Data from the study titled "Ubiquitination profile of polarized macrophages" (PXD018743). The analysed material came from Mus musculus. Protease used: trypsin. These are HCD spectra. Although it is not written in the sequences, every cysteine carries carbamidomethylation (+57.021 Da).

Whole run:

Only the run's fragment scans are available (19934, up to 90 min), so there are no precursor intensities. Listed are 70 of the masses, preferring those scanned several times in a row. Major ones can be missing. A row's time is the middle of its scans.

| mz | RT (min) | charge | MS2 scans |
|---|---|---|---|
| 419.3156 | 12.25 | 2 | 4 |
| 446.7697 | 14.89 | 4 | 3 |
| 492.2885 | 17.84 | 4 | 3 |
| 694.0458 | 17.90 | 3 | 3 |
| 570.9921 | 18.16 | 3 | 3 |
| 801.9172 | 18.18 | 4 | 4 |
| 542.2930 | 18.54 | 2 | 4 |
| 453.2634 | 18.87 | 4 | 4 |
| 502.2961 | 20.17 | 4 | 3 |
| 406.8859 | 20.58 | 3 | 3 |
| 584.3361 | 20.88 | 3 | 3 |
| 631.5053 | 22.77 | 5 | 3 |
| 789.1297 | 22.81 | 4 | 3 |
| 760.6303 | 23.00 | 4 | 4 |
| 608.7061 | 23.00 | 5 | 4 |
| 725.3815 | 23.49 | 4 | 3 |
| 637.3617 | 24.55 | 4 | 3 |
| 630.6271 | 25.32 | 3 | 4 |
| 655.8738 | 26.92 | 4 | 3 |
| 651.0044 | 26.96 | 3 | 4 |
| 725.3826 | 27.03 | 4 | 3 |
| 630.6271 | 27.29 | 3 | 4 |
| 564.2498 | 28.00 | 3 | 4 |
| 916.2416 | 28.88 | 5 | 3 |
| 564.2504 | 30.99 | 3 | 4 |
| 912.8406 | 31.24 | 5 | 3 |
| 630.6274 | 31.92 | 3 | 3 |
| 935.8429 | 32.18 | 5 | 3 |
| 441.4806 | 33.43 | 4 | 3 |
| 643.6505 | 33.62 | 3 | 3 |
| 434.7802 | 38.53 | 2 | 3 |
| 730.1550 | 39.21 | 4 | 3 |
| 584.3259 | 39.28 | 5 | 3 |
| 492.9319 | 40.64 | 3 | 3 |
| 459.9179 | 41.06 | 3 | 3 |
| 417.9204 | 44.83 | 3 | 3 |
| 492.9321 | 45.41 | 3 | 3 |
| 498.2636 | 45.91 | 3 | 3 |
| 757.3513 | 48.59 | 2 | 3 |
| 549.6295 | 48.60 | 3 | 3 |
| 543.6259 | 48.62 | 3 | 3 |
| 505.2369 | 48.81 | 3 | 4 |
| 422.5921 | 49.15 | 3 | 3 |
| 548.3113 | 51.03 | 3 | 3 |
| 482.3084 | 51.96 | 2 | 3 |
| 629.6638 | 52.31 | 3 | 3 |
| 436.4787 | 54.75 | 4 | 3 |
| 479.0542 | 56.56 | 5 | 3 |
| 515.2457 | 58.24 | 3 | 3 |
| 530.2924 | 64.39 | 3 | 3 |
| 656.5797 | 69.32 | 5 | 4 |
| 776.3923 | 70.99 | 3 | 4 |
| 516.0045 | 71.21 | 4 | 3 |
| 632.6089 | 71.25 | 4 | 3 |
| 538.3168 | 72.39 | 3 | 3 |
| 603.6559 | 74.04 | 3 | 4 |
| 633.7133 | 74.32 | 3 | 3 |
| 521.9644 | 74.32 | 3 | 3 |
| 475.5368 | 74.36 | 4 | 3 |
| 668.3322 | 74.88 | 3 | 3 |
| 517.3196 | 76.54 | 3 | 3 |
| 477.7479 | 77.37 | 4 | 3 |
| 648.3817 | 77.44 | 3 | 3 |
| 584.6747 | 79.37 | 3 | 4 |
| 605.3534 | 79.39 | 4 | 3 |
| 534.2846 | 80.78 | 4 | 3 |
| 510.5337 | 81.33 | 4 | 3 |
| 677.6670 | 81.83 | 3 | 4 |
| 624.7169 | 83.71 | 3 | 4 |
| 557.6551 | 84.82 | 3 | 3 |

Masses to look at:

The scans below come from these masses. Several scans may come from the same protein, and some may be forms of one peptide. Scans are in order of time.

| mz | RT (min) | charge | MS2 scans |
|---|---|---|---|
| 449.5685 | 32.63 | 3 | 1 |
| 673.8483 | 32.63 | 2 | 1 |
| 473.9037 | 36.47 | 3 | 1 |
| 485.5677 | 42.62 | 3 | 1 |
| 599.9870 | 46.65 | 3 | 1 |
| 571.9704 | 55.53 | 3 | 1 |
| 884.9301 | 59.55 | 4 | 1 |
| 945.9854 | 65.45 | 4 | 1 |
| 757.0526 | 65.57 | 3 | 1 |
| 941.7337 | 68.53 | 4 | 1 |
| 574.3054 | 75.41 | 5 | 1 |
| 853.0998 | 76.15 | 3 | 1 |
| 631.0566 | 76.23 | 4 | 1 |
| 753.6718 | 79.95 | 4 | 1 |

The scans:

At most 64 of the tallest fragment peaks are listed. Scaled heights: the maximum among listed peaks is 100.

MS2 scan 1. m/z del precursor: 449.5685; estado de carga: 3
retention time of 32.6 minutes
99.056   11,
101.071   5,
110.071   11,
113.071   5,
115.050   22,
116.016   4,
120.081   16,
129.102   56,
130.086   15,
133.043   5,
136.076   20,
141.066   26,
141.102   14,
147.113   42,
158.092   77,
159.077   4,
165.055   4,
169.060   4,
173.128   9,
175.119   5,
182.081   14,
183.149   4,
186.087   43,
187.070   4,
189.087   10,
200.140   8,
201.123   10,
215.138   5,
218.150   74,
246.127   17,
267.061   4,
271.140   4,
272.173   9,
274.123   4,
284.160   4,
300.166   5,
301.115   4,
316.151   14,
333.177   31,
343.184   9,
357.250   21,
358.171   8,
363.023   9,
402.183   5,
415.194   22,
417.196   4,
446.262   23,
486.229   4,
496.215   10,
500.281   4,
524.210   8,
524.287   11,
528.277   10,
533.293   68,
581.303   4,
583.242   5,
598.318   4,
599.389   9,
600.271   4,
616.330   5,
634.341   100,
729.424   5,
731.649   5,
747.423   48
ID: NADGK[+114.0429]ITSLDAK, probability 0.99
From: Bifunctional glutamate/proline--tRNA ligase (Eprs1, Q8CGC7)
Assignments:
y_1-18: 129.102
y_1-17: 130.086
y_1: 147.113
a_2: 158.092
int AD-28: 159.077
b_2-17: 169.060
b_2: 186.087
int AD: 187.070
int TS: 189.087
y_2-18: 200.140
y_2-17: 201.123
int IT: 215.138
y_2: 218.150
int GK[+114.0429]-28: 272.173
int GK[+114.0429]: 300.166
b_3: 301.115
y_3-17: 316.151
y_3: 333.177
int DGK[+114.0429]: 415.194
int TSLD: 417.196
y_4: 446.262
int ADGK[+114.0429]: 486.229
int DGK[+114.0429]I: 528.277
y_5: 533.293
y_10^2: 581.303
b_5-17: 583.242
b_5: 600.271
y_6-18: 616.330
y_6: 634.341
y_7: 747.423

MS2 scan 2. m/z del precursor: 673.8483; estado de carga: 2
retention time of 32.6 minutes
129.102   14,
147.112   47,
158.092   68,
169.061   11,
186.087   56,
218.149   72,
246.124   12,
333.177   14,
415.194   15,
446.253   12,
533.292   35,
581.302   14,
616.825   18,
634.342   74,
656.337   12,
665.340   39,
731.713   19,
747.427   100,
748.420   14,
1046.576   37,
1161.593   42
Same neutral mass as scan 1, at another charge and at about the same time. Recurring here: scan 1's y_1, y_2, y_3, y_4, y_5, y_6, y_7 and y_10^2.
ID: NADGK[+114.0429]ITSLDAK, probability 0.99
From: Bifunctional glutamate/proline--tRNA ligase (Eprs1, Q8CGC7)
Assignments:
y_1-18: 129.102
y_1: 147.112
a_2: 158.092
b_2-17: 169.061
b_2: 186.087
y_2: 218.149
y_3: 333.177
int DGK[+114.0429]: 415.194
y_4: 446.253
y_5: 533.292
y_10^2: 581.302
y_11^2: 616.825
y_6: 634.342
p-17^2: 665.340
y_7: 747.427
y_9: 1046.576
y_10: 1161.593

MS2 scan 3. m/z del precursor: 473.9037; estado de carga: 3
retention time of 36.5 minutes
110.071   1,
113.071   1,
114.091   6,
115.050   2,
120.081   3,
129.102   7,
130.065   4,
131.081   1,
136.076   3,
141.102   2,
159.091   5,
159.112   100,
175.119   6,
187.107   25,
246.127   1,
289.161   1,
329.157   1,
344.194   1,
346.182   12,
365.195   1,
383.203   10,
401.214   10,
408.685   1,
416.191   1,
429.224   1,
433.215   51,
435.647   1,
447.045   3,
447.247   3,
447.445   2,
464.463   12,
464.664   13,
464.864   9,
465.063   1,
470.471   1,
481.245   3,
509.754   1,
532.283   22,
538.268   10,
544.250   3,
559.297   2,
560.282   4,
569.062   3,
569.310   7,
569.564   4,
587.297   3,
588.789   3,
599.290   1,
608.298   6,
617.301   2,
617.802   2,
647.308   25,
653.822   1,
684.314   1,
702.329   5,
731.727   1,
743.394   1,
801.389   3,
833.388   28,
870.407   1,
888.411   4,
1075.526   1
ID: SVGTK[+114.0429]WDVSGNR, probability 0.99
From: Bifunctional glutamate/proline--tRNA ligase (Eprs1, Q8CGC7)
Assignments:
immonium W: 159.091
a_2: 159.112
y_1: 175.119
b_2: 187.107
y_2: 289.161
y_3-17: 329.157
int TK[+114.0429]: 344.194
y_3: 346.182
int GTK[+114.0429]-18: 383.203
int GTK[+114.0429]: 401.214
y_7-17^2: 408.685
y_4-17: 416.191
int K[+114.0429]W: 429.224
y_4: 433.215
y_5: 532.283
y_8^2: 538.268
int K[+114.0429]WD: 544.250
y_9^2: 588.789
y_10-18^2: 608.298
y_10^2: 617.301
y_10^2 M+1: 617.802
y_6: 647.308
y_7: 833.388
b_7-18: 870.407
b_7: 888.411
y_8: 1075.526

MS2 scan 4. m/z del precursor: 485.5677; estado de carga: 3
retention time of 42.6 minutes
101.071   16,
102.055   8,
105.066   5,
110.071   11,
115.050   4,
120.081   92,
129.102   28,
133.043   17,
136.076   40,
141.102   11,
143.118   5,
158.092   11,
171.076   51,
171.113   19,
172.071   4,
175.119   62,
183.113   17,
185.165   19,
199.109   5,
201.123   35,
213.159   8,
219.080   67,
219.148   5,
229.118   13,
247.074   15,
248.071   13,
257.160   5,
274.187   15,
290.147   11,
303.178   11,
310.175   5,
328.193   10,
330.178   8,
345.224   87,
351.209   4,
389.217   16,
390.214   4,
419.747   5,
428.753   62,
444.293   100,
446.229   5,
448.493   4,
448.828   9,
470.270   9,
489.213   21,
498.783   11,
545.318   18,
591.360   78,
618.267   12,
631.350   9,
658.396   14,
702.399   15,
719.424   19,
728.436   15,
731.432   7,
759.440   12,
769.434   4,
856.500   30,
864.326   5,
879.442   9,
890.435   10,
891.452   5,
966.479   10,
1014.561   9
ID: DMK[+114.0429]SCQFVAVR, probability 0.99
From: Bifunctional glutamate/proline--tRNA ligase (Eprs1, Q8CGC7)
Assignments:
immonium Q: 101.071
immonium F: 120.081
immonium C(cam): 133.043
int VA-28: 143.118
y_1-17: 158.092
int VA: 171.113
y_1: 175.119
a_2: 219.080
b_2: 247.074
int SC: 248.071
y_2-17: 257.160
y_2: 274.187
int K[+114.0429]S: 330.178
y_3: 345.224
y_4: 444.293
b_3: 489.213
y_5: 591.360
int K[+114.0429]SCQ: 618.267
y_6-17: 702.399
y_6: 719.424
b_6: 864.326
y_7: 879.442
y_8: 966.479

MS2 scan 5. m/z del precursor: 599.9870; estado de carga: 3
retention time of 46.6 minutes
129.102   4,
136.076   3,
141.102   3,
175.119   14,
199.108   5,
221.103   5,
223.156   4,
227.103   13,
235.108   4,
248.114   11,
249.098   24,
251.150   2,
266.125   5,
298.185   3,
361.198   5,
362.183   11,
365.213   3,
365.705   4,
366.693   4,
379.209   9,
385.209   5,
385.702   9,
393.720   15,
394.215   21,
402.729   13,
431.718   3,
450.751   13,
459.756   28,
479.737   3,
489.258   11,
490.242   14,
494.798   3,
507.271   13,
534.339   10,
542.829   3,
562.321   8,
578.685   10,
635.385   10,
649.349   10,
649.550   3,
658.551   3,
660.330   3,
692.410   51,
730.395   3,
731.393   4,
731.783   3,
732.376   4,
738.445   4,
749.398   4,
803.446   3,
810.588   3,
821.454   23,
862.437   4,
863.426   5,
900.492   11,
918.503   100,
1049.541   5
ID: QHLQK[+114.0429]MPEGTFLVR, probability 0.99
From: Cytokine-inducible SH2-containing protein (Cish, Q62225)
Assignments:
y_1: 175.119
int PE-28: 199.108
int HL-28: 223.156
int PE: 227.103
b_2-18: 248.114
b_2-17: 249.098
int HL: 251.150
b_2: 266.125
b_3-18: 361.198
b_3-17: 362.183
b_5-17^2: 366.693
b_3: 379.209
b_6-18^2: 431.718
y_8-18^2: 450.751
y_8^2: 459.756
b_7^2: 489.258
b_4-17: 490.242
b_4: 507.271
y_4: 534.339
y_5: 635.385
y_6: 692.410
b_5-18: 731.393
b_5-17: 732.376
b_5: 749.398
y_7-18: 803.446
y_7: 821.454
b_6-18: 862.437
b_6-17: 863.426
y_8-18: 900.492
y_8: 918.503
y_9: 1049.541

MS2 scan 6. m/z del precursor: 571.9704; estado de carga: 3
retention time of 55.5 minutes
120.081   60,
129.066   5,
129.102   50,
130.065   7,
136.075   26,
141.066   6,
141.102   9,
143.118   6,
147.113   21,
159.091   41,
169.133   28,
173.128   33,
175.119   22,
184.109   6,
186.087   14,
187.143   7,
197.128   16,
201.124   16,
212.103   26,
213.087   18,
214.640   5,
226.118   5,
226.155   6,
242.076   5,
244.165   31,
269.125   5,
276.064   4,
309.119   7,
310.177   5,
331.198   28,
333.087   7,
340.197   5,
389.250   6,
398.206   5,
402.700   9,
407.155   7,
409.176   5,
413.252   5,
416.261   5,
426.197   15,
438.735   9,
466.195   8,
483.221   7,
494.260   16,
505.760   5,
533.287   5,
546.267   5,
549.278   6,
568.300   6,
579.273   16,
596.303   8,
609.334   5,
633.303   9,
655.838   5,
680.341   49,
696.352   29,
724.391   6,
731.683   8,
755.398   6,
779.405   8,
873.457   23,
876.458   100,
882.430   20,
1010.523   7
ID: NPDVGLK[+114.0429]PVWYSPK, probability 0.99
From: Bifunctional glutamate/proline--tRNA ligase (Eprs1, Q8CGC7)
Assignments:
y_1-18: 129.102
immonium Y: 136.075
y_1: 147.113
immonium W: 159.091
int PV-28: 169.133
a_2: 184.109
int PV: 197.128
b_2: 212.103
int PD: 213.087
y_2-18: 226.155
y_2: 244.165
b_3-18: 309.119
y_3: 331.198
int K[+114.0429]P: 340.197
a_4: 398.206
b_4-17: 409.176
int GLK[+114.0429]: 413.252
b_4: 426.197
y_7^2: 438.735
b_5-17: 466.195
b_5: 483.221
y_4: 494.260
int PVWY: 546.267
b_6-17: 579.273
b_6: 596.303
int PVWYS: 633.303
y_5: 680.341
y_6: 779.405
y_7: 876.458

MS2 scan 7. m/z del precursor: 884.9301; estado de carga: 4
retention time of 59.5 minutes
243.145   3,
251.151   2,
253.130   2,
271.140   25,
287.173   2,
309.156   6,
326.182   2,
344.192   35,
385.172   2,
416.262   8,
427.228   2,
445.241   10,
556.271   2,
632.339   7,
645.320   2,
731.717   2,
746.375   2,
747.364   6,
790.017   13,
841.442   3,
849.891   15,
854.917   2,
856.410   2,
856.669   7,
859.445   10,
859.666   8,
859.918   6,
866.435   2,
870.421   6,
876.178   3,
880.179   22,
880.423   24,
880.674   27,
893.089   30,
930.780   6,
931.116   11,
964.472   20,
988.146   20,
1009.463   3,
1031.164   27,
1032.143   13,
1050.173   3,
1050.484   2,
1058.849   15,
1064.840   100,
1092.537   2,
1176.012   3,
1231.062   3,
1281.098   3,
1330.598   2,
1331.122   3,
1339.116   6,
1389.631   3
ID: none found

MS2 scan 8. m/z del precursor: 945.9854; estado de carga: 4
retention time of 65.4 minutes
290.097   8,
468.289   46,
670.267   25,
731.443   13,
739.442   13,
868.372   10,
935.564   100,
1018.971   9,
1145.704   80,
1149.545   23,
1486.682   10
ID: SDSPDPAPTPALPM[+15.9949]SK[+114.0429]QDAPSDSVLPIPVATAVHLK with an M+1 precursor, probability 0.55
From: Cytokine-inducible SH2-containing protein (Cish, Q62225), if the peptide is right
Assignments:
b_3: 290.097
y_9^2: 468.289
b_7: 670.267
y_7: 739.442
b_9: 868.372
y_9: 935.564
b_19^2: 1018.971
y_11: 1145.704
b_12: 1149.545

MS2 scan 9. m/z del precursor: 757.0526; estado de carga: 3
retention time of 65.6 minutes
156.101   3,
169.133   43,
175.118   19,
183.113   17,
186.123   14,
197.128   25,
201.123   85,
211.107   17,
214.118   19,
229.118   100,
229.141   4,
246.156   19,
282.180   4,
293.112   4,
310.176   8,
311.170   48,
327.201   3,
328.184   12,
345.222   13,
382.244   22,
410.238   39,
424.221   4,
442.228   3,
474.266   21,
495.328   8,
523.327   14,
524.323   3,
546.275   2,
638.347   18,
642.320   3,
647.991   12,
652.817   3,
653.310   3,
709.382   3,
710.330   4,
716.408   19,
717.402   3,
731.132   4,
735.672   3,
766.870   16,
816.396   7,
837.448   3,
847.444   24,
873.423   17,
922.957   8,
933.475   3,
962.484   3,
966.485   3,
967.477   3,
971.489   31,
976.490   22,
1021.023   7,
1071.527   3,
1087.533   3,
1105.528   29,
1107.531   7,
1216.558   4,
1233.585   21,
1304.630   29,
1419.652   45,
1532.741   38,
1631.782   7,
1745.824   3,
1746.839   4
ID: EVVPVNVLDAQEEMK[+114.0429]EVAR, probability 0.99
From: Bifunctional glutamate/proline--tRNA ligase (Eprs1, Q8CGC7)
Assignments:
int VP-28: 169.133
y_1: 175.118
int VN-28: 186.123
int VP: 197.128
a_2: 201.123
b_2-18: 211.107
int VN: 214.118
b_2: 229.118
y_2: 246.156
b_3-18: 310.176
int PVN: 311.170
int NVL: 327.201
b_3: 328.184
y_3: 345.222
int VPVN: 410.238
y_6^2: 424.221
int NVLD: 442.228
y_4: 474.266
b_6: 638.347
y_16^3: 647.991
y_10^2: 652.817
y_11^2: 710.330
y_5: 716.408
y_12^2: 766.870
y_13^2: 816.396
y_6: 847.444
y_14^2: 873.423
y_15^2: 922.957
y_16-18^2: 962.484
y_16^2: 971.489
y_7: 976.490
y_17^2: 1021.023
y_8-18: 1087.533
y_8: 1105.528
y_9-17: 1216.558
y_9: 1233.585
y_10: 1304.630
y_11: 1419.652
y_12: 1532.741
y_13: 1631.782
y_14: 1745.824
y_14 M+1: 1746.839

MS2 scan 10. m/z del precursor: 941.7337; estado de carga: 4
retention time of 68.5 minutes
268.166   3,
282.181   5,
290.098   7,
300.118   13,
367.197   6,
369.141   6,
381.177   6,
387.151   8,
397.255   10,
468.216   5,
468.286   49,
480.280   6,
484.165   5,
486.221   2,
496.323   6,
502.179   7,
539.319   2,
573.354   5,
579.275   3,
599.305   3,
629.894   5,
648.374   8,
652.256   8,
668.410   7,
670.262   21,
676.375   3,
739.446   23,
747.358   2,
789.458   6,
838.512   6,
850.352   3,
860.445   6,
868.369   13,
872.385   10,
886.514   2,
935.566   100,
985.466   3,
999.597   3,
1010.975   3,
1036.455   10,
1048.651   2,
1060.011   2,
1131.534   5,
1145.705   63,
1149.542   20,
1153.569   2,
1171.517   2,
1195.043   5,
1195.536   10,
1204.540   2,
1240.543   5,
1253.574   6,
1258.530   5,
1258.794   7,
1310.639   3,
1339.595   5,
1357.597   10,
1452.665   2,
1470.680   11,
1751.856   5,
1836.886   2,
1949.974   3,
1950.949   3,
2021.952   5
ID: SDSPDPAPTPALPMSK[+114.0429]QDAPSDSVLPIPVATAVHLK, probability 0.90
From: Cytokine-inducible SH2-containing protein (Cish, Q62225)
Assignments:
int PVA: 268.166
int PAL: 282.181
b_3: 290.098
int DSP: 300.118
int PAPT: 367.197
b_4-18: 369.141
int PDPA: 381.177
b_4: 387.151
y_3: 397.255
y_9^2: 468.286
int PTPAL: 480.280
b_5-18: 484.165
int PSDSV: 486.221
y_4: 496.323
b_5: 502.179
int PVATAV: 539.319
y_11^2: 573.354
int PDPAPT: 579.275
int PSDSVL: 599.305
y_12^2: 629.894
b_7-18: 652.256
y_6: 668.410
b_7: 670.262
y_7: 739.446
y_8: 838.512
b_9-18: 850.352
b_9: 868.369
y_9: 935.566
b_19^2: 1010.975
b_11: 1036.455
y_10: 1048.651
b_12-18: 1131.534
y_11: 1145.705
b_12: 1149.542
b_23-18^2: 1195.043
b_23-17^2: 1195.536
b_24^2: 1253.574
y_12: 1258.794

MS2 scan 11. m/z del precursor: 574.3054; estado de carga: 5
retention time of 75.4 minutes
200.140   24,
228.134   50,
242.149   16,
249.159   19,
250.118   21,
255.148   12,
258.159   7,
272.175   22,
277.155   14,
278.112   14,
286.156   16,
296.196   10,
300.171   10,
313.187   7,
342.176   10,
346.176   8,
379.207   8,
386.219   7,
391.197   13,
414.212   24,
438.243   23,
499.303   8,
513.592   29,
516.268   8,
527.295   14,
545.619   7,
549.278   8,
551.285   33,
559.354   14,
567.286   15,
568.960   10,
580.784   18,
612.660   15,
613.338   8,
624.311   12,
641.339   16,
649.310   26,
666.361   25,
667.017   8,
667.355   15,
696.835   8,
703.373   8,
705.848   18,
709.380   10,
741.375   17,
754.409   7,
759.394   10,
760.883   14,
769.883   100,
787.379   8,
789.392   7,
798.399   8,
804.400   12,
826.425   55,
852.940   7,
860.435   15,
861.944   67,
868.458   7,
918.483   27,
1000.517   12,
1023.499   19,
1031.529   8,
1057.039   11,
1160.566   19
ID: GAVWLNINYLALGALHHYGHVEGPHK with an M+1 precursor, probability 0.99
From: Mannosyl-oligosaccharide glucosidase (Mogs, Q80UM7)
Assignments:
a_3: 200.140
b_3: 228.134
int ALG: 242.149
int YL-28: 249.159
int NY-28: 250.118
int VW-28: 258.159
int WL-28: 272.175
int YL: 277.155
int NY: 278.112
int VW: 286.156
int WL: 300.171
int ALGA: 313.187
int NIN: 342.176
int GALH: 379.207
a_4: 386.219
int INY: 391.197
b_4: 414.212
y_4: 438.243
a_5: 499.303
y_14^3: 513.592
b_5: 527.295
y_5-18: 549.278
y_15^3: 551.285
y_5: 567.286
y_10^2: 580.784
y_17^3: 612.660
b_6-17: 624.311
b_6: 641.339
y_11^2: 649.310
y_6: 666.361
y_18^3: 667.017
y_18^3 M+1: 667.355
y_12^2: 705.848
y_13^2: 741.375
y_14-18^2: 760.883
y_14^2: 769.883
y_15^2: 826.425
y_16-18^2: 852.940
y_8: 860.435
y_16^2: 861.944
b_8: 868.458
y_17^2: 918.483
y_9: 1023.499
b_9: 1031.529
y_19^2: 1057.039
y_10: 1160.566

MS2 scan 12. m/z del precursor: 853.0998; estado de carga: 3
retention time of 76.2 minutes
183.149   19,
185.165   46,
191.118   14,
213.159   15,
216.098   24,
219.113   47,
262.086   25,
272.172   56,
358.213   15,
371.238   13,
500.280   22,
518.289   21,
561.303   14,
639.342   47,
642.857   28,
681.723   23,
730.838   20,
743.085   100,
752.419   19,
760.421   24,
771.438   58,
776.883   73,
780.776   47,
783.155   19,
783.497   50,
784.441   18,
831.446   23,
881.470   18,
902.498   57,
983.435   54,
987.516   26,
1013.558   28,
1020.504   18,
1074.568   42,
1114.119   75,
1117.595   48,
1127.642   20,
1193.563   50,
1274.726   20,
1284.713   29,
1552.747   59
ID: LGVENCYFPIFVSQAALEK[+114.0429]EK with an M+1 precursor, probability 0.45; LGVENCYFPIFVSQAALEKEK[+114.0429] with an M+1 precursor, probability 0.40
From: Bifunctional glutamate/proline--tRNA ligase (Eprs1, Q8CGC7)
Assignments under the best match:
int FPI: 358.213
y_3-18: 500.280
y_3: 518.289
y_5: 760.421
y_6: 831.446
y_7: 902.498
b_8: 983.435
y_9: 1117.595
b_10: 1193.563

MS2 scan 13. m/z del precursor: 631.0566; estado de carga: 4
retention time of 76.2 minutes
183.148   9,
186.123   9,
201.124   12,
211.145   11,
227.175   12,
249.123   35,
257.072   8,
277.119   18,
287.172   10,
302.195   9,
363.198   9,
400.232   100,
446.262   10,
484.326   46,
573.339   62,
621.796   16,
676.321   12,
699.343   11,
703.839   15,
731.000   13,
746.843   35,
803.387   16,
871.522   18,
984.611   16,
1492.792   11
ID: no confident match

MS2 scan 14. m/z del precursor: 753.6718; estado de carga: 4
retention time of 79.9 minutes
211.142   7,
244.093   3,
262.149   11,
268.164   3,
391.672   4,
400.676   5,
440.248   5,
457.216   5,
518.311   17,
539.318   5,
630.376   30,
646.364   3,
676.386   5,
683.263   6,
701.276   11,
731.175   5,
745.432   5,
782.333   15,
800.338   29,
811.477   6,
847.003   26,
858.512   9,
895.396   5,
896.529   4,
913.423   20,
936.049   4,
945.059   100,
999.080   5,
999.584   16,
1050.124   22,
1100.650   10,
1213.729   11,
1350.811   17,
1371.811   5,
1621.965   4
ID: QDAPSDSVLPIPVATAVHLK[+114.0429]LVQPFVR, probability 0.99
From: Cytokine-inducible SH2-containing protein (Cish, Q62225)
Assignments:
int LP: 211.142
b_2: 244.093
int PVA: 268.164
int PVATA: 440.248
y_4: 518.311
int PVATAV: 539.318
y_16^3: 630.376
y_5: 646.364
b_7-18: 683.263
b_7: 701.276
y_6: 745.432
b_8-18: 782.333
b_8: 800.338
y_13^2: 811.477
y_14^2: 847.003
y_7: 858.512
y_15^2: 896.529
b_9: 913.423
y_16-18^2: 936.049
y_16^2: 945.059
y_18^2: 1050.124
y_8: 1100.650
y_9: 1213.729
y_10: 1350.811
y_13: 1621.965

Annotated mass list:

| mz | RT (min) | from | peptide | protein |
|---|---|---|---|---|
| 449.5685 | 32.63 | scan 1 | NADGK[+114.0429]ITSLDAK | Eprs1 |
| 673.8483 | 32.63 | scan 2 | NADGK[+114.0429]ITSLDAK | Eprs1 |
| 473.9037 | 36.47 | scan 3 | SVGTK[+114.0429]WDVSGNR | Eprs1 |
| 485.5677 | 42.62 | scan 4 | DMK[+114.0429]SCQFVAVR | Eprs1 |
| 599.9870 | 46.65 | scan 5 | QHLQK[+114.0429]MPEGTFLVR | Cish |
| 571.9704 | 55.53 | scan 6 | NPDVGLK[+114.0429]PVWYSPK | Eprs1 |
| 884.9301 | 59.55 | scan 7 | no label | - |
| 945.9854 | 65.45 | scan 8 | SDSPDPAPTPALPM[+15.9949]SK[+114.0429]QDAPSDSVLPIPVATAVHLK with an M+1 precursor (uncertain) | Cish, if the peptide is right |
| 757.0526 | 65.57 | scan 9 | EVVPVNVLDAQEEMK[+114.0429]EVAR | Eprs1 |
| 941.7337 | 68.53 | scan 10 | SDSPDPAPTPALPMSK[+114.0429]QDAPSDSVLPIPVATAVHLK | Cish |
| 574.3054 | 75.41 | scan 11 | GAVWLNINYLALGALHHYGHVEGPHK with an M+1 precursor | Mogs |
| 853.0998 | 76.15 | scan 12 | LGVENCYFPIFVSQAALEK[+114.0429]EK with an M+1 precursor (site uncertain) | Eprs1 |
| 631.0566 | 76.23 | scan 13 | no label | - |
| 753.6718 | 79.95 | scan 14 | QDAPSDSVLPIPVATAVHLK[+114.0429]LVQPFVR | Cish |

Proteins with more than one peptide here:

- Scans 1, 2, 3, 4, 6, 9 and 12: 6 peptides of Bifunctional glutamate/proline--tRNA ligase (Eprs1, Q8CGC7). These scans cover residues 162-173, 514-532, 536-549, 582-593, 1071-1091 and 1373-1383 of its 1512 residues.
- Scans 5, 10 and 14: 3 peptides of Cytokine-inducible SH2-containing protein (Cish, Q62225). These scans cover residues 94-107 and 173-215 of its 257 residues. Scan 8 may belong here too.